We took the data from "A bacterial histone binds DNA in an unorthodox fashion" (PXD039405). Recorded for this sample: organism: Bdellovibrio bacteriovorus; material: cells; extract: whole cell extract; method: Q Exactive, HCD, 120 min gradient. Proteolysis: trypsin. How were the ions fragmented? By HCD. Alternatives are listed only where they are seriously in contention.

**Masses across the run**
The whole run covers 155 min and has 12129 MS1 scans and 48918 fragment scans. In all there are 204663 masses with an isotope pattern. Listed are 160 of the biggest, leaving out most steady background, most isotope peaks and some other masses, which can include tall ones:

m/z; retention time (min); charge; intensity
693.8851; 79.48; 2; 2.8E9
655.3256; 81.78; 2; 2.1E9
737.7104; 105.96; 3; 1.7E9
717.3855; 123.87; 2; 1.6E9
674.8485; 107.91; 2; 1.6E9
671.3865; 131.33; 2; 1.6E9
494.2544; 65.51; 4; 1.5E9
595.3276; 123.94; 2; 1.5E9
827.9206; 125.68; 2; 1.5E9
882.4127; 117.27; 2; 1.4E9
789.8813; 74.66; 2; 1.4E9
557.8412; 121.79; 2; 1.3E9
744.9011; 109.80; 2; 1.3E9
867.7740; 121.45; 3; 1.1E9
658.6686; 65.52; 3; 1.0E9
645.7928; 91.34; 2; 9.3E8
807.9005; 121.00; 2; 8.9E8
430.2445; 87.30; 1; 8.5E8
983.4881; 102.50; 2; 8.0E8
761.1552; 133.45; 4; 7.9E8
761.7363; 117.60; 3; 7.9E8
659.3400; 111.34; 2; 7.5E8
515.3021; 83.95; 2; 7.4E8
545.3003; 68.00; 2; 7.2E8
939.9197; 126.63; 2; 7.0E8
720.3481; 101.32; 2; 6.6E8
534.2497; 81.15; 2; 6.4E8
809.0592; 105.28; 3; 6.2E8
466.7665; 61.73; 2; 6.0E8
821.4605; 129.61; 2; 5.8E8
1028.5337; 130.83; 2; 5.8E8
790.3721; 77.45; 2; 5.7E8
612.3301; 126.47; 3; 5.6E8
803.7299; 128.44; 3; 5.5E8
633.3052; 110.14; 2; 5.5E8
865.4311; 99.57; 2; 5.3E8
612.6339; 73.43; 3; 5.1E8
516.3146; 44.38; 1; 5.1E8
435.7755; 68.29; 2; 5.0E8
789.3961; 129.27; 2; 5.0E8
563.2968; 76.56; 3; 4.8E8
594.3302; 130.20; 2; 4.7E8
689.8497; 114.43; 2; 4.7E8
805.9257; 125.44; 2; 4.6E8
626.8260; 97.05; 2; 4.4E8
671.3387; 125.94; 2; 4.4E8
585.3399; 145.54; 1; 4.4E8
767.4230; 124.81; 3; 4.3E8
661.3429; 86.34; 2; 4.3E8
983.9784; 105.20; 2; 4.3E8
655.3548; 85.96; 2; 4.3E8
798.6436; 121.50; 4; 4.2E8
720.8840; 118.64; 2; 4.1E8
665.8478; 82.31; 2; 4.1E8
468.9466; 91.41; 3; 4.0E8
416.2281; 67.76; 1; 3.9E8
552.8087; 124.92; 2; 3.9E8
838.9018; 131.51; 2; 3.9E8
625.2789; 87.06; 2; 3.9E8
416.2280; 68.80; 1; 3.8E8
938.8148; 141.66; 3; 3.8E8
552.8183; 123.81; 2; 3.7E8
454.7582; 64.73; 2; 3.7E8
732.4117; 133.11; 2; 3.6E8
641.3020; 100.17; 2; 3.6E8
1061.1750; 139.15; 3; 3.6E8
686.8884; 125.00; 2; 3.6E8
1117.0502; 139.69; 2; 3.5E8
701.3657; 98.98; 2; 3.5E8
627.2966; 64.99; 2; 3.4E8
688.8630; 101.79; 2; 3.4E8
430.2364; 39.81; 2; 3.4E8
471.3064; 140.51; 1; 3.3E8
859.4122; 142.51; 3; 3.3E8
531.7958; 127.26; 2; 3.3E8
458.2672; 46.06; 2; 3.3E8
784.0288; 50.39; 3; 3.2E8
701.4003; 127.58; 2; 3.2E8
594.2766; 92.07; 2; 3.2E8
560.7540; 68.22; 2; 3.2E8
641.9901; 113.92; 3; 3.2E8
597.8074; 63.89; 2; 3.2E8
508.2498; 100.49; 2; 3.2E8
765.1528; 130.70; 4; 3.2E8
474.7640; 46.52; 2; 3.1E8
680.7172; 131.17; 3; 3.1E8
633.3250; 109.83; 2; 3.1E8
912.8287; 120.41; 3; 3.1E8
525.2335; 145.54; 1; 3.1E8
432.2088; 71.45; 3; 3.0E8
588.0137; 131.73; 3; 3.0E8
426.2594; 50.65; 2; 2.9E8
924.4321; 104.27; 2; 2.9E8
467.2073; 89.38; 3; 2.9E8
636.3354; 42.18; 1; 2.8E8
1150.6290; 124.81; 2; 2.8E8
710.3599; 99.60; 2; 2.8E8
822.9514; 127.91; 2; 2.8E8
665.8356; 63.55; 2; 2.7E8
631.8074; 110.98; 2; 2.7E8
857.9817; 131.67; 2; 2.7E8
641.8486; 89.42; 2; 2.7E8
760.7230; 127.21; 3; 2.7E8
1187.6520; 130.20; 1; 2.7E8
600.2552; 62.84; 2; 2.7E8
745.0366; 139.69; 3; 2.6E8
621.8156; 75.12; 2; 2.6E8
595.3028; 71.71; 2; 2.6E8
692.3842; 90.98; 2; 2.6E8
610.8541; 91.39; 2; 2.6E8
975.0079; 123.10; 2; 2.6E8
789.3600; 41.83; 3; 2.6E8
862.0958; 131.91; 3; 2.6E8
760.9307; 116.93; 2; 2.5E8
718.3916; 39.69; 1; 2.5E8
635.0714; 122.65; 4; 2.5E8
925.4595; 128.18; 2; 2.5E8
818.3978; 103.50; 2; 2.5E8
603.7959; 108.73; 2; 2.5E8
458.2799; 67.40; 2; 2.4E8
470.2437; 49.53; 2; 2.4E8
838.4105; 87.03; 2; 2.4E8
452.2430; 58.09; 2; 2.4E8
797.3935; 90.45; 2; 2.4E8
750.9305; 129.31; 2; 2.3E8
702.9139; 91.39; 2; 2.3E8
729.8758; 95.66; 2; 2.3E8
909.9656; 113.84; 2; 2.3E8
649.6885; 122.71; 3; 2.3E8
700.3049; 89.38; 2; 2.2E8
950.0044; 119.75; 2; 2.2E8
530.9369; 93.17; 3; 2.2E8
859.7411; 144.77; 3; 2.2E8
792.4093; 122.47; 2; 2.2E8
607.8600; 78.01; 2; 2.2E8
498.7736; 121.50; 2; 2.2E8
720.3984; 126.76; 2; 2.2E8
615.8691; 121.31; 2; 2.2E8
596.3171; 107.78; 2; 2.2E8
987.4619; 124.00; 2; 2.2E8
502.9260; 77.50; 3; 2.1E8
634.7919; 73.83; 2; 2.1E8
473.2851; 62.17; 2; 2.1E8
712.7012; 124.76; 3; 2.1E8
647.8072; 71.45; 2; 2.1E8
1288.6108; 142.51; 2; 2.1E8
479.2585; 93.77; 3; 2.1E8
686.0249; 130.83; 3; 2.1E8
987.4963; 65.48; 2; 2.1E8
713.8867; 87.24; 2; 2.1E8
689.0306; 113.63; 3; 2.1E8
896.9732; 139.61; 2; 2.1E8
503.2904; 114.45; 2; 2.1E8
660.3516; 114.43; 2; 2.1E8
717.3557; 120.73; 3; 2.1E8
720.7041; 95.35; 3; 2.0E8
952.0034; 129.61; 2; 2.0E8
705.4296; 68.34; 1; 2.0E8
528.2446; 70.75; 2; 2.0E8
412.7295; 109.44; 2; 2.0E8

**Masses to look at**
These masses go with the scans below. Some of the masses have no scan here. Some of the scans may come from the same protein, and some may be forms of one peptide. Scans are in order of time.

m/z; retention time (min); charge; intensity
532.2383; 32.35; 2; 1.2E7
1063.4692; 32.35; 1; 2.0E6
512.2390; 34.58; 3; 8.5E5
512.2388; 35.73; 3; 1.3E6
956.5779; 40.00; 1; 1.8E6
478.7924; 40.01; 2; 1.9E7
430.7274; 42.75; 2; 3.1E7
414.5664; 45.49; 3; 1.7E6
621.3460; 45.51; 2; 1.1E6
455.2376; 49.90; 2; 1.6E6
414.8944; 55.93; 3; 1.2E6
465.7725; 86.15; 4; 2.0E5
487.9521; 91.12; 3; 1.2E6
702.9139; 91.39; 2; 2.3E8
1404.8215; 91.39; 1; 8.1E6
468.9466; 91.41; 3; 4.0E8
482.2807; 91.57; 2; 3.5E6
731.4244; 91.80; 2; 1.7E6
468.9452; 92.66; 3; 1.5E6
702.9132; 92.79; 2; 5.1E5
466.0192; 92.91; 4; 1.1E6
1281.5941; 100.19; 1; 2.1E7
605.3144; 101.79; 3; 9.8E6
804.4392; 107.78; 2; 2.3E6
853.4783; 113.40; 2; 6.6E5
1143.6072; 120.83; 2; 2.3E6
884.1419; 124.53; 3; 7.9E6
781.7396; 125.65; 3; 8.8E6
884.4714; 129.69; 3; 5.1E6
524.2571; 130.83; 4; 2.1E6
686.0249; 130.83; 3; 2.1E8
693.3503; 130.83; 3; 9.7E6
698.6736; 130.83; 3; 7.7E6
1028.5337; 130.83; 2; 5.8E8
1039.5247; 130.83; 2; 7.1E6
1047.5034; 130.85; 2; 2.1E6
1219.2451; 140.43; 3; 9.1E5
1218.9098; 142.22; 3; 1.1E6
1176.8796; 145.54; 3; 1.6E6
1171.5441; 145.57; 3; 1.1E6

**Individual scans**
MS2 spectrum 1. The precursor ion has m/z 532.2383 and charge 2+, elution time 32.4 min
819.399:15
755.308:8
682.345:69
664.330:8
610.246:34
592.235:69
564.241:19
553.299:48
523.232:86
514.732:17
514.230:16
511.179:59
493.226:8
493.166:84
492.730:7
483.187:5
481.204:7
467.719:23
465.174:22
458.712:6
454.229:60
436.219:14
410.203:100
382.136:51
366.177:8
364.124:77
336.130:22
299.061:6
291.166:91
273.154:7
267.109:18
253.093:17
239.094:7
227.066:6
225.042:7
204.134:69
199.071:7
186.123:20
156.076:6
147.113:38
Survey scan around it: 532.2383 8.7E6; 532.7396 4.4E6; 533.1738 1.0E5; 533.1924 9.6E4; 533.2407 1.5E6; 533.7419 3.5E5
Candidates, best first:
1. EDHEVYSGK (confidence 99%)
Source protein: Copper-containing nitrite reductase (Bd2608, Q6MK08)
Matched peaks:
147.113,y1
186.123,y2-H2O
204.134,y2
227.066,b2-H2O
253.093,internal-DH
267.109,internal-HE
273.154,y3-H2O
291.166,y3
364.124,b3-H2O
366.177,internal-HEV
382.136,b3
410.203,y7 2+
436.219,y4-H2O
454.229,y4
458.712,y8-H2O 2+
467.719,y8 2+
481.204,internal-DHEV
483.187,a4
493.166,b4-H2O
511.179,b4
523.232,p-H2O 2+
553.299,y5
592.235,b5-H2O
610.246,b5
664.330,y6-H2O
682.345,y6
819.399,y7

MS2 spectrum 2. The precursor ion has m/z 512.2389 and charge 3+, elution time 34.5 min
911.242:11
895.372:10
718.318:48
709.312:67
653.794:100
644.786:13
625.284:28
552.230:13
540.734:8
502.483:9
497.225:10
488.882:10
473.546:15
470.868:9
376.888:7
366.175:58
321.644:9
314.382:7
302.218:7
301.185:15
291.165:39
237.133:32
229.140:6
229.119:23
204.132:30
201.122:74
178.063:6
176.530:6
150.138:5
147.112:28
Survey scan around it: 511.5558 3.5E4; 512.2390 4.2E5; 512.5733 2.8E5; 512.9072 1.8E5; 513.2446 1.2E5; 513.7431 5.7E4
Relative to scan 1, the neutral mass is about 471.23 Da heavier. The peaks in common include scan 1's y1, y2 and y3.
Candidates, best first:
1. VEGK(cm)EDHEVYSGK (confidence 65%)
2. something else (confidence 35%)
Source protein: Copper-containing nitrite reductase (Bd2608, Q6MK08), if the peptide is right
Matched peaks:
147.112,y1
201.122,a2
204.132,y2
229.119,b2
291.165,y3
366.175,internal-HEV
625.284,y10 2+
644.786,y11-H2O 2+
653.794,y11 2+
709.312,y12-H2O 2+
718.318,y12 2+

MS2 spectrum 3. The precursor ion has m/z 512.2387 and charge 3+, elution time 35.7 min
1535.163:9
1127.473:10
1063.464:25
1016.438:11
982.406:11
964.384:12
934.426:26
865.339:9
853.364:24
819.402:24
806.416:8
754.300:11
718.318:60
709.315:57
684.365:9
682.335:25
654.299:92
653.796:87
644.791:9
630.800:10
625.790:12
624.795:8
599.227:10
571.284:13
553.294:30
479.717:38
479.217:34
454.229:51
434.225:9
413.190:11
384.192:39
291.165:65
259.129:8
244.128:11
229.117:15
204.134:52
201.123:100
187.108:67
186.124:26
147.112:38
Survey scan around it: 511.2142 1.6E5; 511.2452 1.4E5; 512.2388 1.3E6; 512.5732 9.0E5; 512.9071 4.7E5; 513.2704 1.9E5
Against scan 1, this peptide measures about 471.23 Da heavier. The peaks in common include that scan's y1, y2, y3, y4, y5, y6 and y7. Moved by the same mass: that scan's b3 to 853.364 (b7 here), b4 to 982.406 (b8 here).
Candidates, best first:
1. VEGK(cm)EDHEVYSGK (confidence 75%)
2. something else (confidence 25%)
Source protein: Copper-containing nitrite reductase (Bd2608, Q6MK08), if the peptide is right
Matched peaks:
147.112,y1
186.124,y2-H2O
187.108,y2-NH3
201.123,a2
204.134,y2
229.117,b2
244.128,internal-GK(cm)
291.165,y3
454.229,y4
479.217,y12 3+
553.294,y5
644.791,y11-H2O 2+
653.796,y11 2+
654.299,y11 2+ 13C
682.335,y6
709.315,y12-H2O 2+
718.318,y12 2+
819.402,y7
853.364,b7
934.426,y8
982.406,b8
1063.464,y9

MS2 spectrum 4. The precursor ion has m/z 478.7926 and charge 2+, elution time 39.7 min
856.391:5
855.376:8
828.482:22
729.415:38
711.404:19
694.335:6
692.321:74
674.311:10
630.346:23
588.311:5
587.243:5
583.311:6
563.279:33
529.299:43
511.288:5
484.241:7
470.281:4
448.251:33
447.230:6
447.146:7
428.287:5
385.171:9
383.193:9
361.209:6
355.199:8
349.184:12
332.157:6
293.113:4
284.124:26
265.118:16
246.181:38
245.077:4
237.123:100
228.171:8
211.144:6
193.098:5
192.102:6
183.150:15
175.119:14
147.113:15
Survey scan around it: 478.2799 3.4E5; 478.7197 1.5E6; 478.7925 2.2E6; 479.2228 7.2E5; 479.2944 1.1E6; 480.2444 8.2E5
Candidates, best first:
1. KVVTPADVK (confidence 99%)
Source protein: Copper-containing nitrite reductase (Bd2608, Q6MK08)
Matched peaks:
147.113,y1
211.144,b2-NH3
228.171,b2
246.181,y2
284.124,internal-PAD
361.209,y3
383.193,internal-PADV
385.171,internal-TPAD
428.287,b4
470.281,p-NH3 2+
511.288,y5-H2O
529.299,y5
630.346,y6
711.404,b7
729.415,y7
828.482,y8

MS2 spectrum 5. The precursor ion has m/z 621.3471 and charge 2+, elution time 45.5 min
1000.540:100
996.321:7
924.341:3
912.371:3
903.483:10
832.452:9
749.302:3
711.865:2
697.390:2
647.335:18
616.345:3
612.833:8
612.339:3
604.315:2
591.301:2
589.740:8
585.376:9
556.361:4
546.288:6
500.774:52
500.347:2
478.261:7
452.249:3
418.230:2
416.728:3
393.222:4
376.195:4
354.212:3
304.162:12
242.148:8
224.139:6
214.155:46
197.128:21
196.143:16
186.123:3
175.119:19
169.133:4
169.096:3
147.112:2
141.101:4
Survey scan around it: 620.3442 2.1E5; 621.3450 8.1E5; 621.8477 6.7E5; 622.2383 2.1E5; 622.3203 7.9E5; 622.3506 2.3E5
Candidates, best first:
1. QIPAK(cam)TLEER (confidence 90%)
Source protein: Copper-containing nitrite reductase (Bd2608, Q6MK08)
Matched peaks:
141.101,internal-PA-CO
169.096,internal-PA
175.119,y1
214.155,a2
224.139,b2-H2O
242.148,b2
304.162,y2
354.212,internal-PAK(cam)
416.728,y6 2+
452.249,y7 2+
500.774,y8 2+
546.288,y4
612.339,p-H2O 2+
612.833,p-NH3 2+
647.335,y5
697.390,internal-PAK(cam)TLE
832.452,y6
903.483,y7
1000.540,y8

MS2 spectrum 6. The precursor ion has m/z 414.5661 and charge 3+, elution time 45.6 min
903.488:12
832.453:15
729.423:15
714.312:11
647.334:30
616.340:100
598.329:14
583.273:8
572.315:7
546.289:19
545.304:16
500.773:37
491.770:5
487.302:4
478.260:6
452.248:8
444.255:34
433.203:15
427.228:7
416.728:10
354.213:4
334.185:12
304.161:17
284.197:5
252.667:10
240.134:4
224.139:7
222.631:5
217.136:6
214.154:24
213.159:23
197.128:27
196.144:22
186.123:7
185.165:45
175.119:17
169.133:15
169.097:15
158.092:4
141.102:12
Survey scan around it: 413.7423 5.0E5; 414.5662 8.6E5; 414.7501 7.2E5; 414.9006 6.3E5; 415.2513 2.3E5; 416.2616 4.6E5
Same neutral mass as scan 5, in a different charge state and at about the same time. Shared peaks include that scan's y2, y4, y5, y6, y6 2+, y7, y7 2+ and y8 2+.
Candidates, best first:
1. QIPAK(cam)TLEER (confidence 90%)
Source protein: Copper-containing nitrite reductase (Bd2608, Q6MK08)
Matched peaks:
158.092,y1-NH3
175.119,y1
214.154,a2
224.139,b2-H2O
304.161,y2
334.185,y8 3+
354.213,internal-PAK(cam)
416.728,y6 2+
433.203,y3
452.248,y7 2+
491.770,y8-H2O 2+
500.773,y8 2+
546.289,y4
647.334,y5
832.453,y6
903.488,y7

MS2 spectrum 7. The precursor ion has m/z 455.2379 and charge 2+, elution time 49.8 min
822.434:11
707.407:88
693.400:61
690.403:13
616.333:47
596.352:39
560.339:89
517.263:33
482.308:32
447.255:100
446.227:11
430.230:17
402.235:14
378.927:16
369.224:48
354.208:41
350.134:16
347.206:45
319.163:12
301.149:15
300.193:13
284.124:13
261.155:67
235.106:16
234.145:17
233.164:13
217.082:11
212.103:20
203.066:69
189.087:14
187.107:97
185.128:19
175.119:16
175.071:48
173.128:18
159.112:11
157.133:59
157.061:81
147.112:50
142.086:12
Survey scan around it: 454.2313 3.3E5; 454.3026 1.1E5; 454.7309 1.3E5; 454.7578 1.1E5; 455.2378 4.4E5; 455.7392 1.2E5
Candidates, best first:
1. SDFLK(cm)NK (confidence 65%)
2. SDFLKNK(cm) (confidence 5%)
3. something else (confidence 30%)
Source protein: Copper-containing nitrite reductase (Bd2608, Q6MK08), if the peptide is right
Matched peaks (top candidate):
147.112,y1
175.071,a2
203.066,b2
261.155,y2
300.193,internal-LK(cm)
301.149,internal-K(cm)N
350.134,b3
354.208,y5 2+
430.230,y3-NH3
446.227,p-H2O 2+
447.255,y3
560.339,y4
707.407,y5
822.434,y6

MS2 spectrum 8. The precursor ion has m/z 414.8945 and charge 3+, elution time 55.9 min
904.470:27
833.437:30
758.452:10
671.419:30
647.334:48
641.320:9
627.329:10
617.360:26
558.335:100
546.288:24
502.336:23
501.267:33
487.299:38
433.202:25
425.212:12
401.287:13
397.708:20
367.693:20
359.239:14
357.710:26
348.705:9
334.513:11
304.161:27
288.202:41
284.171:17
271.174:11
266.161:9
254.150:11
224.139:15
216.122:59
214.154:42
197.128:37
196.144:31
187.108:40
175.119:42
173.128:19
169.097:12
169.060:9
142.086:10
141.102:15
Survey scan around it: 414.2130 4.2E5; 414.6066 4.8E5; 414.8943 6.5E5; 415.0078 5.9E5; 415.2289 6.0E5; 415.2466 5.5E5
Against scan 5, this peptide measures about 0.98 Da heavier. Shared peaks include that scan's y1, y2, y4 and y5. Shifted by that mass, divided by the ion's charge: scan 5's y6 to 833.437, y7 to 904.470, y8 2+ to 501.267.
Candidates, best first:
1. QIPAK(cm)TLEER (confidence 75%)
2. something else (confidence 25%)
Source protein: Copper-containing nitrite reductase (Bd2608, Q6MK08), if the peptide is right
Matched peaks:
175.119,y1
214.154,a2
224.139,b2-H2O
304.161,y2
334.513,y8 3+
433.202,y3
501.267,y8 2+
546.288,y4
647.334,y5
833.437,y6
904.470,y7

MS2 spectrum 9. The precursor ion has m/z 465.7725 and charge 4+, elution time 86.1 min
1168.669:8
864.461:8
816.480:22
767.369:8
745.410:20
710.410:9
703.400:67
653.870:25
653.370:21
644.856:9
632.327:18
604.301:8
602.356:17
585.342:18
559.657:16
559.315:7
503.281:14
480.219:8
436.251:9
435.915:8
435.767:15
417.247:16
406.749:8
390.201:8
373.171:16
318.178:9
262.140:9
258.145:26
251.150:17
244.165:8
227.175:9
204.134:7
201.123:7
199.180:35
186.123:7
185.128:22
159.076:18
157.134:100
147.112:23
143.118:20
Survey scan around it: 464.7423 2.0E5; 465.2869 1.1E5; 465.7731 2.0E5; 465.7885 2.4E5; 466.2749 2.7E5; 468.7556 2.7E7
Candidates, best first:
1. AISAVIHGLEGPIK(cam)VNGK (confidence 90%)
Source protein: Copper-containing nitrite reductase (Bd2608, Q6MK08)
Matched peaks:
147.112,y1
157.134,a2
159.076,internal-SA
185.128,b2
186.123,y2-H2O
201.123,internal-IS
204.134,y2
244.165,a3
251.150,internal-IH
258.145,internal-SAV
318.178,y3
406.749,y7 2+
417.247,y4
435.915,y12 3+
436.251,y12 3+ 13C
559.315,y16 3+
585.342,y5-NH3
602.356,y5
644.856,y12-NH3 2+
653.370,y12 2+
653.870,y12 2+ 13C
1168.669,y11

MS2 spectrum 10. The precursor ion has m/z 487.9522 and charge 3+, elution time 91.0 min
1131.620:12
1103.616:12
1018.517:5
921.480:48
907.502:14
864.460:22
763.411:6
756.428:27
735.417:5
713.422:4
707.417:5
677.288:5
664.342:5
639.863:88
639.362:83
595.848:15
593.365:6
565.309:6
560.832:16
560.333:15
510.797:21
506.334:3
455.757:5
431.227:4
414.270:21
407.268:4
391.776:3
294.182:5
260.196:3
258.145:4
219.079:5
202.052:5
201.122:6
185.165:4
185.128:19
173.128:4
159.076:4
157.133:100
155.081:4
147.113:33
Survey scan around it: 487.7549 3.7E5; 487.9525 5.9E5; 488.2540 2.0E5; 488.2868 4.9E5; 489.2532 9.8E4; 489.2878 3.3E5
Candidates, best first:
1. AISAVIH(cam)GLEGPIK (confidence 70%)
2. AISAVIHGLE(cam)GPIK (confidence 5%)
3. something else (confidence 25%)
Source protein: Copper-containing nitrite reductase (Bd2608, Q6MK08), if the peptide is right
Matched peaks (top candidate):
147.113,y1
155.081,internal-GP
157.133,a2
159.076,internal-SA
173.128,internal-IS-CO
185.128,b2
201.122,internal-IS
258.145,internal-SAV
260.196,y2
414.270,y4
510.797,y9 2+
560.333,y10 2+
560.832,y10 2+ 13C
595.848,y11 2+
639.362,y12 2+
639.863,y12 2+ 13C
713.422,y7
907.502,y8

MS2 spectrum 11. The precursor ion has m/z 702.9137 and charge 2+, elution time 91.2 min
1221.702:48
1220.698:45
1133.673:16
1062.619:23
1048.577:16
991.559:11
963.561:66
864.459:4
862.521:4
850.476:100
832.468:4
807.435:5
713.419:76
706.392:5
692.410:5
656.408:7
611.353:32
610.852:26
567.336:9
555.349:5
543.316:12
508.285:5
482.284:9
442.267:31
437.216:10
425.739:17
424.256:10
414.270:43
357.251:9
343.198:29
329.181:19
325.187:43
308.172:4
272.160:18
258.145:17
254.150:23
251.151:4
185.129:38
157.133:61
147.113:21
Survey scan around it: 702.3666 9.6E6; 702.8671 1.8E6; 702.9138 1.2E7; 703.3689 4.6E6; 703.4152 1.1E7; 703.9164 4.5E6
Relative to scan 9, this peptide measures about 455.25 Da lighter. Shared peaks include that scan's b2 and y1. Shifted by that mass, divided by the ion's charge: that scan's y11 to 713.419 (y7 here), y12 2+ to 425.739 (y8 2+ here).
Candidates, best first:
1. AISAVIHGLEGPIK (confidence 99%)
Source protein: Copper-containing nitrite reductase (Bd2608, Q6MK08)
Matched peaks:
147.113,y1
157.133,a2
185.129,b2
251.151,internal-IH
254.150,b3-H2O
258.145,internal-SAV
272.160,b3
308.172,internal-IHG
325.187,b4-H2O
343.198,b4
357.251,y3
414.270,y4
424.256,b5-H2O
425.739,y8 2+
437.216,internal-HGLE
442.267,b5
482.284,y9 2+
543.316,y5
555.349,b6
567.336,y11 2+
610.852,y12 2+
611.353,y12 2+ 13C
692.410,b7
713.419,y7
832.468,y8-H2O
850.476,y8
862.521,b9
963.561,y9
991.559,b10
1048.577,b11
1062.619,y10
1133.673,y11
1220.698,y12
1221.702,y12 13C

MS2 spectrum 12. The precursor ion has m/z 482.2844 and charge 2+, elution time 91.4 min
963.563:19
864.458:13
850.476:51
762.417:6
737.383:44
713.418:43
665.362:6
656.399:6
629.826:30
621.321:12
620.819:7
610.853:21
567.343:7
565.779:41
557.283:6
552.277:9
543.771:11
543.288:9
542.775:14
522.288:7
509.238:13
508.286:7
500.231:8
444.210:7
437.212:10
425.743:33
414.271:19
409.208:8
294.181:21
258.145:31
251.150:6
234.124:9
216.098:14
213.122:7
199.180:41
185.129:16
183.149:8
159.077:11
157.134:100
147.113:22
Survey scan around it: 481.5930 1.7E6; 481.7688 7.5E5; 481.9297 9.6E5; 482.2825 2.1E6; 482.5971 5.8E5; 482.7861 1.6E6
Compared with scan 11, the neutral mass is about 441.26 Da lighter. Recurring here: scan 11's y1, y4, y7, y8 and y8 2+. Moved by the same mass: scan 11's b7 to 251.150 (b2 here).
Candidates, best first:
1. IHGLEGPIK (confidence 99%)
Source protein: Copper-containing nitrite reductase (Bd2608, Q6MK08)
Matched peaks:
147.113,y1
251.150,b2
414.271,y4
425.743,y8 2+
437.212,internal-HGLE
656.399,y6
713.418,y7
850.476,y8
963.563,p

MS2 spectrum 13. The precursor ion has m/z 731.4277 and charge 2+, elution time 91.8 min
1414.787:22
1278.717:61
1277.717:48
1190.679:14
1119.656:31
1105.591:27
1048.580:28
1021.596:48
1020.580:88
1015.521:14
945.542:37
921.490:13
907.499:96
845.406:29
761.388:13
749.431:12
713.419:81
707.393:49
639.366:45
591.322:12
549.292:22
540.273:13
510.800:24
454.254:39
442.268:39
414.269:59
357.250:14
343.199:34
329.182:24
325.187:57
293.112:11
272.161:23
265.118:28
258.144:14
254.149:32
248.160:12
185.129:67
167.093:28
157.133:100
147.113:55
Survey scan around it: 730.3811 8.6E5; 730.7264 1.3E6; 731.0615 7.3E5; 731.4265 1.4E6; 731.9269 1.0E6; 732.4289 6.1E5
Against scan 11, the neutral mass is about 57.03 Da heavier. The peaks in common include that scan's b2, b3, b4, b5, y1, y3, y4 and y7. Moved by the same mass, divided by the ion's charge: that scan's b7 to 749.431, b10 to 1048.580, b11 to 1105.591, y8 to 907.499, y8 2+ to 454.254.
Candidates, best first:
1. AISAVIH(cam)GLEGPIK (confidence 75%)
2. something else (confidence 25%)
Source protein: Copper-containing nitrite reductase (Bd2608, Q6MK08), if the peptide is right
Matched peaks:
147.113,y1
157.133,a2
185.129,b2
254.149,b3-H2O
258.144,internal-SAV
272.161,b3
325.187,b4-H2O
343.199,b4
357.250,y3
414.269,y4
442.268,b5
454.254,y8 2+
510.800,y9 2+
639.366,y12 2+
713.419,y7
749.431,b7
907.499,y8
1020.580,y9
1048.580,b10
1105.591,b11
1119.656,y10
1190.679,y11
1277.717,y12
1278.717,y12 13C

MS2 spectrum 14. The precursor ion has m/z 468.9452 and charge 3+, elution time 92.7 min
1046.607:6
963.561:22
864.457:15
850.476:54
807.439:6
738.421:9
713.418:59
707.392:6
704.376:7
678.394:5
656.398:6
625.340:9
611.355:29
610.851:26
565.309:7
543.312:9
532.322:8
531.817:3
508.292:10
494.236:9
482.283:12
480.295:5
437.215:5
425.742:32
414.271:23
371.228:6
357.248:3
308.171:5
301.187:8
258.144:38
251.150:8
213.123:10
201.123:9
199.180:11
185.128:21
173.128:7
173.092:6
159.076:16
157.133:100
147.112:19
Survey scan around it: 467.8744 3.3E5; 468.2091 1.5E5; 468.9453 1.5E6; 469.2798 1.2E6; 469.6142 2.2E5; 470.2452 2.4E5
Same neutral mass as scan 11, at another charge. Recurring here: scan 11's y4, y5, y7, y8, y8 2+, y9, y9 2+ and y12 2+.
Candidates, best first:
1. AISAVIHGLEGPIK (confidence 99%)
Source protein: Copper-containing nitrite reductase (Bd2608, Q6MK08)
Matched peaks:
147.112,y1
157.133,a2
159.076,internal-SA
173.128,internal-IS-CO
185.128,b2
201.123,internal-IS
251.150,internal-IH
258.144,internal-SAV
308.171,internal-IHG
357.248,y3
371.228,internal-ISAV
414.271,y4
425.742,y8 2+
437.215,internal-HGLE
482.283,y9 2+
531.817,y10 2+
543.312,y5
610.851,y12 2+
611.355,y12 2+ 13C
656.398,y6
713.418,y7
850.476,y8
963.561,y9

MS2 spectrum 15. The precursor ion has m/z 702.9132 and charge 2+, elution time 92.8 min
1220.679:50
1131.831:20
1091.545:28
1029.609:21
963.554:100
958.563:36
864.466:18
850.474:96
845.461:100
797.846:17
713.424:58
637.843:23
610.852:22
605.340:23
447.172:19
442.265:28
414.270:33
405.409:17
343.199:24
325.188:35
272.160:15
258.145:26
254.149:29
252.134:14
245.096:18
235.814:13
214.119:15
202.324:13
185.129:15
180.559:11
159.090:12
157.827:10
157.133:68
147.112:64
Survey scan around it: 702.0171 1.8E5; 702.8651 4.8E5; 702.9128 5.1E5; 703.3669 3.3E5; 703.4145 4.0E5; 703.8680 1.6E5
The same precursor as scan 11, but 2 min later. Recurring here: that scan's b4, b5, y1, y4, y7, y8, y9 and y12 2+.
Candidates, best first:
1. AISAVIHGLEGPIK (confidence 99%)
Source protein: Copper-containing nitrite reductase (Bd2608, Q6MK08)
Matched peaks:
147.112,y1
157.133,a2
185.129,b2
254.149,b3-H2O
258.145,internal-SAV
272.160,b3
325.188,b4-H2O
343.199,b4
414.270,y4
442.265,b5
610.852,y12 2+
713.424,y7
850.474,y8
963.554,y9

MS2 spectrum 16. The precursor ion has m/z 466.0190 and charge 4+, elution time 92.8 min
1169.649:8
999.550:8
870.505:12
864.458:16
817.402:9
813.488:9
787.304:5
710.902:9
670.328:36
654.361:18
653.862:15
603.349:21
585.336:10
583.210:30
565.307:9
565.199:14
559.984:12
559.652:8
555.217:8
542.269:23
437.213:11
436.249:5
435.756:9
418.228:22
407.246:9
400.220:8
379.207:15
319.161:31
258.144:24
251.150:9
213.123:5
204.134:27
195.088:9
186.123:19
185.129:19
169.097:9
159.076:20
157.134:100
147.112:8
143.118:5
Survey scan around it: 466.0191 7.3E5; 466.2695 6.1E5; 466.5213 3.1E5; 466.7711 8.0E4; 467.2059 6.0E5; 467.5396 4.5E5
Compared with scan 9, the neutral mass is about 0.99 Da heavier. Recurring here: that scan's b2, y1 and y2. Moved by the same mass, divided by the ion's charge: scan 9's y5 to 603.349, y7 2+ to 407.246, y11 to 1169.649, y12 2+ to 653.862, y12 3+ to 436.249.
Candidates, best first:
1. AISAVIHGLEGPIK(cm)VNGK (confidence 75%)
2. something else (confidence 25%)
Source protein: Copper-containing nitrite reductase (Bd2608, Q6MK08), if the peptide is right
Matched peaks:
147.112,y1
157.134,a2
159.076,internal-SA
185.129,b2
186.123,y2-H2O
195.088,internal-HG
204.134,y2
251.150,internal-IH
258.144,internal-SAV
400.220,y4-NH3
407.246,y7 2+
435.756,y8 2+
436.249,y12 3+
437.213,internal-HGLE
559.652,y16 3+
559.984,y16 3+ 13C
585.336,y11 2+
603.349,y5
653.862,y12 2+
654.361,y12 2+ 13C
813.488,y7
870.505,y8
999.550,y9
1169.649,y11

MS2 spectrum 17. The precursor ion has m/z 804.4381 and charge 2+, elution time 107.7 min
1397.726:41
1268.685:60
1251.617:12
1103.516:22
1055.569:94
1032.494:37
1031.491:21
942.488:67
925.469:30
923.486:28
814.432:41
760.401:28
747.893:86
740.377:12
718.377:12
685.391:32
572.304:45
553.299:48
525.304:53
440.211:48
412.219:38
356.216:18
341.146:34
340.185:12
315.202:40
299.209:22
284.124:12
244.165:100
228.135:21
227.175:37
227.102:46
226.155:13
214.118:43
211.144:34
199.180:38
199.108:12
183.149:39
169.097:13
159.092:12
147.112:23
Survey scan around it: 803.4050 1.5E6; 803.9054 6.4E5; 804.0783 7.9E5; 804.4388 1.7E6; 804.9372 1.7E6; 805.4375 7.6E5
Candidates, best first:
1. LPEGGVIQEIGAEAPK (confidence 99%)
Source protein: Copper-containing nitrite reductase (Bd2608, Q6MK08)
Matched peaks:
147.112,y1
169.097,internal-AP
183.149,a2
199.108,internal-PE-CO
211.144,b2
214.118,internal-GGV
226.155,y2-H2O
227.102,internal-PE
244.165,y2
284.124,internal-PEG
315.202,y3
340.185,b3
341.146,internal-PEGG
440.211,internal-PEGGV
525.304,a6
553.299,b6
572.304,y6
685.391,y7
747.893,y15 2+
814.432,y8
923.486,b9
925.469,y9-NH3
942.488,y9
1055.569,y10
1268.685,y13
1397.726,y14

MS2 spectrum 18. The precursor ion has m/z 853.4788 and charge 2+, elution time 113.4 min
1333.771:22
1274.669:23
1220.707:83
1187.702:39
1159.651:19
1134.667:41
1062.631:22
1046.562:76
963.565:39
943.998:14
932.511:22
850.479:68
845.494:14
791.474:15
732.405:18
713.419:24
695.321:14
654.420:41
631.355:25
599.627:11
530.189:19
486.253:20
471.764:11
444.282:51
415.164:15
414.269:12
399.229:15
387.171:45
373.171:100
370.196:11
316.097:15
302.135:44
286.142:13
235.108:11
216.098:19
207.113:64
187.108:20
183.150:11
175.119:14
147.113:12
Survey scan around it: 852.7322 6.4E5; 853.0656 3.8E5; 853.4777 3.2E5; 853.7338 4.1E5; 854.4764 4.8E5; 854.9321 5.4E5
Relative to scan 14, the neutral mass is about 301.13 Da heavier. Shared peaks include scan 14's y1, y4, y7, y8 and y9. Moved by the same mass: that scan's b2 to 486.253 (b4 here).
Candidates, best first:
1. DK(cm)AISAVIHGLEGPIK (confidence 75%)
2. something else (confidence 25%)
Source protein: Copper-containing nitrite reductase (Bd2608, Q6MK08), if the peptide is right
Matched peaks:
147.113,y1
302.135,b2
373.171,b3
414.269,y4
486.253,b4
713.419,y7
850.479,y8
963.565,y9
1062.631,y10
1220.707,y12
1274.669,b12-H2O
1333.771,y13

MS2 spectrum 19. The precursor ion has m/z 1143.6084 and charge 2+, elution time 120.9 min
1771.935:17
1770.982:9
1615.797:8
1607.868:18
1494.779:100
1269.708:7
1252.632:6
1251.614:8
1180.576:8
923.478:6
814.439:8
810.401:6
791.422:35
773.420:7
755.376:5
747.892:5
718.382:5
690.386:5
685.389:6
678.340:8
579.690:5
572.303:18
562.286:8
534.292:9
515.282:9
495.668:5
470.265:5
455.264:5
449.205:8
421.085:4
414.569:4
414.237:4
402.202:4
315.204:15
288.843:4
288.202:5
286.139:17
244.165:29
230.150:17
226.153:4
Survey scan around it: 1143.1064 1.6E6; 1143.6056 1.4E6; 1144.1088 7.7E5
Candidates, best first:
1. TKDGIYLPEGGVIQEIGAEAPK with an M+1 precursor (confidence 90%)
Source protein: Copper-containing nitrite reductase (Bd2608, Q6MK08)
Matched peaks:
226.153,y2-H2O
230.150,b2
244.165,y2
286.139,internal-DGI
315.204,y3
402.202,b4
414.237,internal-KDGI
449.205,internal-DGIY
515.282,b5
572.303,y6
678.340,b6
685.389,y7
747.892,y15 2+
773.420,b7-H2O
791.422,b7
814.439,y8
1494.779,y15
1607.868,y16

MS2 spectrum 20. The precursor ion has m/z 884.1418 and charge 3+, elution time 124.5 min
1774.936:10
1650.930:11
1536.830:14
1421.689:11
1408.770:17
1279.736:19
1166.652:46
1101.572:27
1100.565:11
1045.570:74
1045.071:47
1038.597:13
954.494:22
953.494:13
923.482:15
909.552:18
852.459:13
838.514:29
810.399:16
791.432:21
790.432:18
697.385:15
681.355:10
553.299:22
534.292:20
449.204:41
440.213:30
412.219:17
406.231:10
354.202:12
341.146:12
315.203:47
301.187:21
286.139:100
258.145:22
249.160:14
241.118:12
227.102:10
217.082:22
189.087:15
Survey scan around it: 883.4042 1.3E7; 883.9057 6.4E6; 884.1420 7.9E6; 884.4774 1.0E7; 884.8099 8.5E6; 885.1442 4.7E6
Candidates, best first:
1. DGIYLPEGGVIQEIGAEAPK(cam)QIPAK (confidence 35%)
2. something else (confidence 65%)
Source protein: Copper-containing nitrite reductase (Bd2608, Q6MK08), if the peptide is right
Matched peaks:
227.102,internal-PE
258.145,a3
286.139,b3
315.203,y3
341.146,internal-PEGG
440.213,internal-PEGGV
449.204,b4
553.299,internal-PEGGVI
838.514,y7
909.552,y8
1038.597,y9
1045.071,y20 2+
1045.570,y20 2+ 13C
1166.652,y11
1279.736,y12
1408.770,y13
1536.830,y14

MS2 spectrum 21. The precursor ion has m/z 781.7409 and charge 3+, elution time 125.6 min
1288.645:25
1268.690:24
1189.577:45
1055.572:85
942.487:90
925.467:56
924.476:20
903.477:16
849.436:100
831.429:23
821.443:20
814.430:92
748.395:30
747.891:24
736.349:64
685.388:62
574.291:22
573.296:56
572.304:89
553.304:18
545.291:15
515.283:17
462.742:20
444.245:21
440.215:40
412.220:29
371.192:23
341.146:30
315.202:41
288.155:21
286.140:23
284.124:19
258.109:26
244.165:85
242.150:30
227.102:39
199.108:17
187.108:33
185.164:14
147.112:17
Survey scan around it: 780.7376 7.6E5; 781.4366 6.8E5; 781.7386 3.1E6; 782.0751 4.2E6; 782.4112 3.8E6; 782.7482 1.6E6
Against scan 17, this peptide measures about 735.34 Da heavier. The peaks in common include scan 17's y3, y6, y7, y8, y9, y10, y13 and y15 2+. Shifted by that mass: scan 17's b6 to 1288.645 (b12 here).
Candidates, best first:
1. TK(cm)DGIYLPEGGVIQEIGAEAPK (confidence 75%)
2. something else (confidence 25%)
Source protein: Copper-containing nitrite reductase (Bd2608, Q6MK08), if the peptide is right
Matched peaks:
147.112,y1
199.108,internal-PE-CO
227.102,internal-PE
242.150,internal-IQ
244.165,y2
258.109,internal-QE
284.124,internal-PEG
286.140,internal-DGI
288.155,b2
315.202,y3
341.146,internal-PEGG
371.192,internal-IQE
440.215,internal-PEGGV
444.245,y4
462.742,y9-H2O 2+
515.283,y5
572.304,y6
685.388,y7
736.349,b6
747.891,y15 2+
748.395,y15 2+ 13C
814.430,y8
821.443,a7
831.429,b7-H2O
849.436,b7
924.476,y9-H2O
925.467,y9-NH3
942.487,y9
1055.572,y10
1189.577,b11
1268.690,y13
1288.645,b12

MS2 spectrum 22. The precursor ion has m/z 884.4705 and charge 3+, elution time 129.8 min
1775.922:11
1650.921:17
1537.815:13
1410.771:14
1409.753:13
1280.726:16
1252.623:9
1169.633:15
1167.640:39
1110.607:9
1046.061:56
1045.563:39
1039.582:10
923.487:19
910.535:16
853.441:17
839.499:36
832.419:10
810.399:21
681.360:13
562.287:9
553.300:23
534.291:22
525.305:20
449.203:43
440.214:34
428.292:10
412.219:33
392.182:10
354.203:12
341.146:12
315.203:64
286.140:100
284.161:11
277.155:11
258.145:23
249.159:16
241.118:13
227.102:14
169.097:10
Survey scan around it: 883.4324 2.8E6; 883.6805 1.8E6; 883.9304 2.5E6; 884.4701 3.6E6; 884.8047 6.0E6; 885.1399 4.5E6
Candidates, best first:
1. DGIYLPEGGVIQEIGAEAPK(cm)QIPAK (confidence 70%)
2. something else (confidence 30%)
Source protein: Copper-containing nitrite reductase (Bd2608, Q6MK08), if the peptide is right
Matched peaks:
169.097,internal-AP
227.102,internal-PE
249.159,internal-IY-CO
258.145,a3
277.155,internal-IY
284.161,internal-PK(cm)
286.140,b3
315.203,y3
341.146,internal-PEGG
412.219,internal-PK(cm)Q
428.292,y4
440.214,internal-PEGGV
449.203,b4
525.305,internal-PK(cm)QI
534.291,a5
553.300,internal-PEGGVI
562.287,b5
839.499,y7
910.535,y8
1039.582,y9
1045.563,y20 2+
1046.061,y20 2+ 13C
1110.607,y10
1167.640,y11
1280.726,y12
1409.753,y13
1537.815,y14
1650.921,y15

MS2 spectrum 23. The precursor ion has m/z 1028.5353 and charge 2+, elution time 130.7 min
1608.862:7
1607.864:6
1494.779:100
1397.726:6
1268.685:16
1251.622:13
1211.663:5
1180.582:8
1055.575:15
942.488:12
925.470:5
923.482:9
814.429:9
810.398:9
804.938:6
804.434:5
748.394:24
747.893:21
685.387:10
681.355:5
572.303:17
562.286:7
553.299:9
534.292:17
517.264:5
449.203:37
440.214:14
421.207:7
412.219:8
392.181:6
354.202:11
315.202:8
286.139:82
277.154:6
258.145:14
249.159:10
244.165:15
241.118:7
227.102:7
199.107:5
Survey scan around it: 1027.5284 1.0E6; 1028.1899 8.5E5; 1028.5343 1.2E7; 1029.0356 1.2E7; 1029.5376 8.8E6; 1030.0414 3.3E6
Relative to scan 17, the neutral mass is about 448.19 Da heavier. Recurring here: scan 17's y6, y7, y8, y9, y10, y13, y14 and y15 2+.
Candidates, best first:
1. DGIYLPEGGVIQEIGAEAPK (confidence 99%)
Source protein: Copper-containing nitrite reductase (Bd2608, Q6MK08)
Matched peaks:
199.107,internal-PE-CO
227.102,internal-PE
244.165,y2
249.159,internal-IY-CO
258.145,a3
277.154,internal-IY
286.139,b3
315.202,y3
421.207,a4
440.214,internal-PEGGV
449.203,b4
534.292,a5
553.299,internal-PEGGVI
562.286,b5
572.303,y6
685.387,y7
747.893,y15 2+
748.394,y15 2+ 13C
804.434,y16 2+
804.938,y16 2+ 13C
814.429,y8
925.470,y9-NH3
942.488,y9
1055.575,y10
1211.663,y12
1268.685,y13
1397.726,y14
1494.779,y15
1607.864,y16
1608.862,y16 13C

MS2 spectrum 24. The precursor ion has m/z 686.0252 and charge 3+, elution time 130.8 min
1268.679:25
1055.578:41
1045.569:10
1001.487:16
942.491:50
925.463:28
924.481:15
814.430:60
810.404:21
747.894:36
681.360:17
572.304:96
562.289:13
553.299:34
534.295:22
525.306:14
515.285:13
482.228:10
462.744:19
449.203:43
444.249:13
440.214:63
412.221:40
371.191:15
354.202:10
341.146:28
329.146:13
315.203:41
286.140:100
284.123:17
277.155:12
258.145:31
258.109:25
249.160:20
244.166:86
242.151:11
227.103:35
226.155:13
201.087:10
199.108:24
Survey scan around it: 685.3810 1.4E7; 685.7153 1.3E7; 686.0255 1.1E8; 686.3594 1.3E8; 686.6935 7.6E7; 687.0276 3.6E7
Same neutral mass as scan 23, at another charge and at about the same time. Recurring here: that scan's y2, y3, y6, y8, y9, y10, y13 and y15 2+.
Candidates, best first:
1. DGIYLPEGGVIQEIGAEAPK (confidence 99%)
Source protein: Copper-containing nitrite reductase (Bd2608, Q6MK08)
Matched peaks:
199.108,internal-PE-CO
201.087,internal-AE
226.155,y2-H2O
227.103,internal-PE
242.151,internal-IQ
244.166,y2
249.160,internal-IY-CO
258.109,internal-QE
258.145,y5 2+
277.155,internal-IY
284.123,internal-PEG
286.140,b3
315.203,y3
329.146,internal-GAEA
341.146,internal-PEGG
371.191,internal-IQE
440.214,internal-PEGGV
444.249,y4
449.203,b4
462.744,y9-H2O 2+
515.285,y5
534.295,a5
553.299,internal-PEGGVI
562.289,b5
572.304,y6
747.894,y15 2+
814.430,y8
924.481,y9-H2O
925.463,y9-NH3
942.491,y9
1001.487,b10
1055.578,y10
1268.679,y13

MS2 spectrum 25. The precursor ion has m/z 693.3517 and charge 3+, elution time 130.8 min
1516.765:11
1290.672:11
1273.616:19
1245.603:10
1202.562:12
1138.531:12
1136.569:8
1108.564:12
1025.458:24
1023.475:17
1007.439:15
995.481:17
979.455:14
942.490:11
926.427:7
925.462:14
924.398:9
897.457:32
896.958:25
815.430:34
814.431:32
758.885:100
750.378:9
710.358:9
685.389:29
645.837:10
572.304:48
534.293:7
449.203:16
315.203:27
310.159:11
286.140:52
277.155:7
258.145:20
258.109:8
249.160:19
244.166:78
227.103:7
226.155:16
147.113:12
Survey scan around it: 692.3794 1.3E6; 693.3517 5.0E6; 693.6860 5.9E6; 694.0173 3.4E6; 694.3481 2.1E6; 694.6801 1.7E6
Candidates, best first: no confident match

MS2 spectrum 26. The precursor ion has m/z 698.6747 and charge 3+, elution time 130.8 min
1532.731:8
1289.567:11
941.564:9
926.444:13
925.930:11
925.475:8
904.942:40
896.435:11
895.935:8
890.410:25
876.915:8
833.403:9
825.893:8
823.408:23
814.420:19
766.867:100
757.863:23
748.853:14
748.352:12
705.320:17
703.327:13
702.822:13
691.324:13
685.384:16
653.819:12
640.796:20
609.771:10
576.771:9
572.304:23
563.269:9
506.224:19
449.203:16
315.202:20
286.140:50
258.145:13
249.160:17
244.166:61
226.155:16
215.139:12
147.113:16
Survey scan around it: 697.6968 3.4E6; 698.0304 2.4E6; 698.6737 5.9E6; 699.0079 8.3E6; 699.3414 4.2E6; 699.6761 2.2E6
Against scan 23, the neutral mass is about 37.95 Da heavier. Shared peaks include that scan's b3, b4, y2, y3, y6 and y7. Shifted by that mass, divided by the ion's charge: that scan's y15 to 1532.731, y15 2+ to 766.867, y16 2+ to 823.408.
Candidates, best first:
1. DGIYLPEGGVIQEIGAEAPK + a calcium ion in place of two protons (+37.947 Da) (site open) (confidence 90%)
Source protein: Copper-containing nitrite reductase (Bd2608, Q6MK08)
Matched peaks:
147.113,y1
226.155,y2-H2O
244.166,y2
258.145,y5 2+
286.140,b3
315.202,y3
449.203,b4
572.304,y6
685.384,y7
757.863,y15-H2O 2+
766.867,y15 2+
823.408,y16 2+
895.935,y17-H2O 2+
896.435,y17-NH3 2+
904.942,y17 2+
1532.731,y15

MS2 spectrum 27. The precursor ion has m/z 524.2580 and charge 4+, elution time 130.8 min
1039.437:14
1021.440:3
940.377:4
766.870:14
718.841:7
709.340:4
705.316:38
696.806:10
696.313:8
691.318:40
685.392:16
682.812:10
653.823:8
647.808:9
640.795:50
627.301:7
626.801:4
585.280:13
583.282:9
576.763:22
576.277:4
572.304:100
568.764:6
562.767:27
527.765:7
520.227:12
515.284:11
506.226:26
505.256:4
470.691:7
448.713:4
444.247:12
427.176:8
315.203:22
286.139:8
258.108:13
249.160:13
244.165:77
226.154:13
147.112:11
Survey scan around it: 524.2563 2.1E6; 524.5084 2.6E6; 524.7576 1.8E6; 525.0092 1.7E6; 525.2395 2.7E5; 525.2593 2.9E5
The same neutral mass as scan 26, in a different charge state and at about the same time. Recurring here: that scan's b3, y1, y2, y3, y6, y7 and y15 2+.
Candidates, best first:
1. DGIYLPEGGVIQEIGAEAPK plus a calcium ion in place of two protons (+37.947 Da), site not determined (confidence 90%)
Source protein: Copper-containing nitrite reductase (Bd2608, Q6MK08)
Matched peaks:
147.112,y1
226.154,y2-H2O
244.165,y2
258.108,internal-QE
286.139,b3
315.203,y3
444.247,y4
515.284,y5
572.304,y6
685.392,y7
709.340,y14-H2O 2+
766.870,y15 2+
940.377,b9
1021.440,b10-H2O
1039.437,b10

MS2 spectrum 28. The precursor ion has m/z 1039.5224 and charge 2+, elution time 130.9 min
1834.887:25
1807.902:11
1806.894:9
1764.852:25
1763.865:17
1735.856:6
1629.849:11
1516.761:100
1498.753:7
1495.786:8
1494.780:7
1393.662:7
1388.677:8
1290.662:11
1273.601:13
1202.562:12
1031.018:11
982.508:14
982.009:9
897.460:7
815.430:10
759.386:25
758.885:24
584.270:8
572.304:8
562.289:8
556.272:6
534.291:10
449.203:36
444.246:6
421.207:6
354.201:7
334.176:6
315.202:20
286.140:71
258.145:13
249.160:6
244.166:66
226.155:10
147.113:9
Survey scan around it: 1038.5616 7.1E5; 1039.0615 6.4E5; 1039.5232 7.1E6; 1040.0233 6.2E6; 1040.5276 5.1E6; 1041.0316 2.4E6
Against scan 23, this peptide measures about 21.97 Da heavier. Shared peaks include scan 23's b3, b4, b5, y2, y3 and y6. Shifted by that mass, divided by the ion's charge: scan 23's y13 to 1290.662, y15 to 1516.761, y15 2+ to 758.885, y16 to 1629.849, y16 2+ to 815.430.
Candidates, best first:
1. DGIYLPEGGVIQEIGAEAPK with a sodium ion in place of a proton (+21.982 Da) (unlocalised) (confidence 90%)
Source protein: Copper-containing nitrite reductase (Bd2608, Q6MK08)
Matched peaks:
147.113,y1
226.155,y2-H2O
244.166,y2
258.145,a3
286.140,b3
315.202,y3
334.176,internal-GIY
421.207,a4
444.246,y4
449.203,b4
534.291,a5
562.289,b5
572.304,y6
758.885,y15 2+
759.386,y15 2+ 13C
815.430,y16 2+
982.009,y19 2+
982.508,y19 2+ 13C
1031.018,p-NH3 2+
1290.662,y13
1393.662,b13
1498.753,y15-H2O
1516.761,y15
1629.849,y16
1806.894,a18
1807.902,a18 13C
1834.887,b18

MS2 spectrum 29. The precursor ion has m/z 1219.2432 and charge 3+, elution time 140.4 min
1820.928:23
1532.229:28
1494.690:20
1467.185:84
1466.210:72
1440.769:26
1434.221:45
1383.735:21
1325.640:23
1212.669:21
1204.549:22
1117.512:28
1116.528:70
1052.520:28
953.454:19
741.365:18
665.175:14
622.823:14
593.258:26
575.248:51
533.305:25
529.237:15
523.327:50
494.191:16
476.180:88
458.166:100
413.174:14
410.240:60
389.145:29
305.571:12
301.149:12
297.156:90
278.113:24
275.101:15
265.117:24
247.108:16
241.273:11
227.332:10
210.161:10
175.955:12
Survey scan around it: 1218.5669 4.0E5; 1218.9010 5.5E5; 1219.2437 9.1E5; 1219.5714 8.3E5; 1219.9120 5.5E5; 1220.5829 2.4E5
Candidates, best first:
1. EYNSVMPAQ(deam)ILSDEDAANVLTYIYSM(ox)WGNSKK with an M+1 precursor (confidence 25%)
2. EYNSVMPAQILSDEDAANVLTYIYSM(ox)WGNSKK with an M+2 precursor (confidence 20%)
3. EYNSVMPAQILSDEDAAN(deam)VLTYIYSM(ox)WGNSKK with an M+1 precursor (confidence 10%)
4. something else (confidence 45%)
Source protein: Copper-containing nitrite reductase (Bd2608, Q6MK08), if the peptide is right
Matched peaks (top candidate):
265.117,a2
275.101,b2-H2O
301.149,internal-NSV
389.145,b3-H2O
476.180,b4-H2O
494.191,b4
533.305,y5
575.248,b5-H2O
593.258,b5
953.454,y8
1052.520,y9-CH4SO
1116.528,y9
1204.549,y21 2+
1434.221,y26-CH4SO 2+
1466.210,y26 2+

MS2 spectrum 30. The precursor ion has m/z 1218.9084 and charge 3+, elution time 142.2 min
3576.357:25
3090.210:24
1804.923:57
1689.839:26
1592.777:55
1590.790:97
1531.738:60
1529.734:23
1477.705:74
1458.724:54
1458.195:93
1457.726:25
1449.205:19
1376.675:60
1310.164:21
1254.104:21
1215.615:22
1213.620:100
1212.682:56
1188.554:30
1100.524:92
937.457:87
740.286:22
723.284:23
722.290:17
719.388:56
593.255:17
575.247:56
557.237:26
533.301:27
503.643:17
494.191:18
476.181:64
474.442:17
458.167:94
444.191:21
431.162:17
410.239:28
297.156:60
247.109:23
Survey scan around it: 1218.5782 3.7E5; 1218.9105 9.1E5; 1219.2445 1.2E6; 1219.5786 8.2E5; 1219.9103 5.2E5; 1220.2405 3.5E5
Candidates, best first:
1. EYNSVM(ox)PAQILSDEDAAN(deam)VLTYIYSMWGNSKK (confidence 55%)
2. EYNSVM(ox)PAQILSDEDAANVLTYIYSMWGNSKK with an M+1 precursor (confidence 25%)
3. EYNSVM(ox)PAQ(deam)ILSDEDAANVLTYIYSMWGNSKK (confidence 5%)
4. something else (confidence 15%)
Source protein: Copper-containing nitrite reductase (Bd2608, Q6MK08), if the peptide is right
Matched peaks (top candidate):
247.109,internal-VM(ox)
297.156,internal-PAQ
410.239,internal-PAQI
444.191,internal-M(ox)PAQ
476.181,b4-H2O
494.191,b4
533.301,y5
575.247,b5-H2O
593.255,b5
719.388,y6
722.290,b6-H2O
740.286,b6
937.457,y8
1100.524,y9
1188.554,y21-NH3 2+
1213.620,y10
1376.675,y11
1449.205,y26-H2O 2+
1458.195,y26 2+
1477.705,y12
1531.738,y27 2+
1590.790,y13
1689.839,y14
1804.923,y15

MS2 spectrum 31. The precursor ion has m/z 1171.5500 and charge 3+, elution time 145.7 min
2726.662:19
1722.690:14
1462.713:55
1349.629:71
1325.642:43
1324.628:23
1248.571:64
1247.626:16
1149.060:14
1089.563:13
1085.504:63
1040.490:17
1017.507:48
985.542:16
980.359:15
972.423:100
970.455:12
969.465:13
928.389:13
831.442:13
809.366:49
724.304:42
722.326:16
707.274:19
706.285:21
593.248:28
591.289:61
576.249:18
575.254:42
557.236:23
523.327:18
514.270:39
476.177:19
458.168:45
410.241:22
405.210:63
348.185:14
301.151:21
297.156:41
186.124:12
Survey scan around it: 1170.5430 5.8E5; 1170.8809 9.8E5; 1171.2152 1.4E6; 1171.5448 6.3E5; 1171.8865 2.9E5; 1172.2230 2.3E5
Candidates, best first:
1. EYNSVMPAQILSDEDAANVLTYIYSMWGNSK with an M+3 precursor (confidence 90%)
Source protein: Copper-containing nitrite reductase (Bd2608, Q6MK08)
Matched peaks:
297.156,internal-PAQ
301.151,internal-NSV
348.185,y3
405.210,y4
410.241,internal-PAQI
476.177,b4-H2O
523.327,internal-PAQIL
575.254,b5-H2O
591.289,y5
593.248,b5
706.285,b6-H2O
707.274,b6-NH3
722.326,y6
724.304,b6
809.366,y7
972.423,y8
1085.504,y9
1248.571,y10
1349.629,y11
1462.713,y12

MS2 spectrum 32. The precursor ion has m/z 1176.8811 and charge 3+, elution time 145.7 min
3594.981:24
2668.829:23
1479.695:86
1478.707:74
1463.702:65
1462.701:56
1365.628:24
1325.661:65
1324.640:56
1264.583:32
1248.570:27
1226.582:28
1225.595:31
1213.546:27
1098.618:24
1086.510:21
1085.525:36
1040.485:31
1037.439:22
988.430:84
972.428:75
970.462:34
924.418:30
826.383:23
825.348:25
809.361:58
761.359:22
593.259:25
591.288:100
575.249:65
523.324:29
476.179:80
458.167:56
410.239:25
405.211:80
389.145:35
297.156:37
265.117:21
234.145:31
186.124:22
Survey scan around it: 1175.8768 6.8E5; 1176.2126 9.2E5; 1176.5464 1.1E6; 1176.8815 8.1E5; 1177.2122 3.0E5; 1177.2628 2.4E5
Candidates, best first:
1. EYNSVM(ox)PAQILSDEDAANVLTYIYSMWGNSK with an M+3 precursor (confidence 80%)
2. EYNSVM(ox)PAQ(deam)ILSDEDAANVLTYIYSMWGNSK with an M+2 precursor (confidence 5%)
3. something else (confidence 15%)
Source protein: Copper-containing nitrite reductase (Bd2608, Q6MK08)
Matched peaks (top candidate):
234.145,y2
265.117,a2
297.156,internal-PAQ
389.145,b3-H2O
405.211,y4
410.239,internal-PAQI
476.179,b4-H2O
523.324,internal-PAQIL
575.249,b5-H2O
591.288,y5
593.259,b5
809.361,y7
972.428,y8
1085.525,y9
1248.570,y10
1462.701,y12
1463.702,y12 13C

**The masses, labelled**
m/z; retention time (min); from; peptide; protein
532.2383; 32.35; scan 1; EDHEVYSGK; Copper-containing nitrite reductase (Q6MK08)
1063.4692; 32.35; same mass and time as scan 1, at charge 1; EDHEVYSGK; Copper-containing nitrite reductase (Q6MK08)
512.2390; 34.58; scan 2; VEGK(cm)EDHEVYSGK (uncertain); Copper-containing nitrite reductase (Q6MK08), if the peptide is right
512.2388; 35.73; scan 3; VEGK(cm)EDHEVYSGK (uncertain); Copper-containing nitrite reductase (Q6MK08), if the peptide is right
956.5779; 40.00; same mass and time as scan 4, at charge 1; KVVTPADVK; Copper-containing nitrite reductase (Q6MK08)
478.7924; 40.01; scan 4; KVVTPADVK; Copper-containing nitrite reductase (Q6MK08)
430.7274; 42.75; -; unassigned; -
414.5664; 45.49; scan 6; QIPAK(cam)TLEER; Copper-containing nitrite reductase (Q6MK08)
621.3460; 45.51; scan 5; QIPAK(cam)TLEER; Copper-containing nitrite reductase (Q6MK08)
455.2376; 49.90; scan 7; SDFLK(cm)NK (uncertain); Copper-containing nitrite reductase (Q6MK08), if the peptide is right
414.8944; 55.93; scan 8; QIPAK(cm)TLEER (uncertain); Copper-containing nitrite reductase (Q6MK08), if the peptide is right
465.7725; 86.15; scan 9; AISAVIHGLEGPIK(cam)VNGK; Copper-containing nitrite reductase (Q6MK08)
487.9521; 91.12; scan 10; AISAVIH(cam)GLEGPIK (uncertain); Copper-containing nitrite reductase (Q6MK08), if the peptide is right
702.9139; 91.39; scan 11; AISAVIHGLEGPIK; Copper-containing nitrite reductase (Q6MK08)
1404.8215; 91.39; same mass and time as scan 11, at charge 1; AISAVIHGLEGPIK; Copper-containing nitrite reductase (Q6MK08)
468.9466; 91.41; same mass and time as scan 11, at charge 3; AISAVIHGLEGPIK; Copper-containing nitrite reductase (Q6MK08)
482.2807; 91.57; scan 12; IHGLEGPIK; Copper-containing nitrite reductase (Q6MK08)
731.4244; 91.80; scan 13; AISAVIH(cam)GLEGPIK (uncertain); Copper-containing nitrite reductase (Q6MK08), if the peptide is right
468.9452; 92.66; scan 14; AISAVIHGLEGPIK; Copper-containing nitrite reductase (Q6MK08)
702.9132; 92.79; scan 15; AISAVIHGLEGPIK; Copper-containing nitrite reductase (Q6MK08)
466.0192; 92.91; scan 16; AISAVIHGLEGPIK(cm)VNGK (uncertain); Copper-containing nitrite reductase (Q6MK08), if the peptide is right
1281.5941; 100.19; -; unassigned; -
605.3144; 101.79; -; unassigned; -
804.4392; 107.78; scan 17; LPEGGVIQEIGAEAPK; Copper-containing nitrite reductase (Q6MK08)
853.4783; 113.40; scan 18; DK(cm)AISAVIHGLEGPIK (uncertain); Copper-containing nitrite reductase (Q6MK08), if the peptide is right
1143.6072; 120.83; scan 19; TKDGIYLPEGGVIQEIGAEAPK with an M+1 precursor; Copper-containing nitrite reductase (Q6MK08)
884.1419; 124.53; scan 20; DGIYLPEGGVIQEIGAEAPK(cam)QIPAK (only a guess); Copper-containing nitrite reductase (Q6MK08), if the peptide is right
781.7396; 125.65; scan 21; TK(cm)DGIYLPEGGVIQEIGAEAPK (uncertain); Copper-containing nitrite reductase (Q6MK08), if the peptide is right
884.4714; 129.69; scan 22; DGIYLPEGGVIQEIGAEAPK(cm)QIPAK (uncertain); Copper-containing nitrite reductase (Q6MK08), if the peptide is right
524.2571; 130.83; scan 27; DGIYLPEGGVIQEIGAEAPK, carrying a calcium ion in place of two protons (+37.947 Da) at an undetermined site; Copper-containing nitrite reductase (Q6MK08)
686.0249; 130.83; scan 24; DGIYLPEGGVIQEIGAEAPK; Copper-containing nitrite reductase (Q6MK08)
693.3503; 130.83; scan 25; unassigned; -
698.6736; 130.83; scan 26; DGIYLPEGGVIQEIGAEAPK with a calcium ion in place of two protons (+37.947 Da) (unlocalised); Copper-containing nitrite reductase (Q6MK08)
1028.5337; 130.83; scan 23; DGIYLPEGGVIQEIGAEAPK; Copper-containing nitrite reductase (Q6MK08)
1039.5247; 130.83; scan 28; DGIYLPEGGVIQEIGAEAPK with a sodium ion in place of a proton (+21.982 Da) (unlocalised); Copper-containing nitrite reductase (Q6MK08)
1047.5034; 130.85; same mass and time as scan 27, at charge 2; DGIYLPEGGVIQEIGAEAPK with a calcium ion in place of two protons (+37.947 Da) (unlocalised); Copper-containing nitrite reductase (Q6MK08)
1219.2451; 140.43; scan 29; EYNSVMPAQ(deam)ILSDEDAANVLTYIYSM(ox)WGNSKK with an M+1 precursor (only a guess); Copper-containing nitrite reductase (Q6MK08), if the peptide is right
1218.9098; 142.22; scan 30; EYNSVM(ox)PAQILSDEDAAN(deam)VLTYIYSMWGNSKK (uncertain); Copper-containing nitrite reductase (Q6MK08), if the peptide is right
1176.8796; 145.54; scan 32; EYNSVM(ox)PAQILSDEDAANVLTYIYSMWGNSK with an M+3 precursor (uncertain); Copper-containing nitrite reductase (Q6MK08)
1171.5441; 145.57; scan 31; EYNSVMPAQILSDEDAANVLTYIYSMWGNSK with an M+3 precursor; Copper-containing nitrite reductase (Q6MK08)

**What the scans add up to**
- Scans 1, 4, 5, 6, 9, 11, 12, 14, 15, 17, 19, 23, 24, 26, 27, 28, 31 and 32: 10 peptides of Copper-containing nitrite reductase (Bd2608, Q6MK08). These scans cover residues 324-364 and 406-463 of its 471 residues. Scans 2, 3, 7, 8, 10, 13, 16, 18, 20, 21, 22, 29 and 30 may belong here too.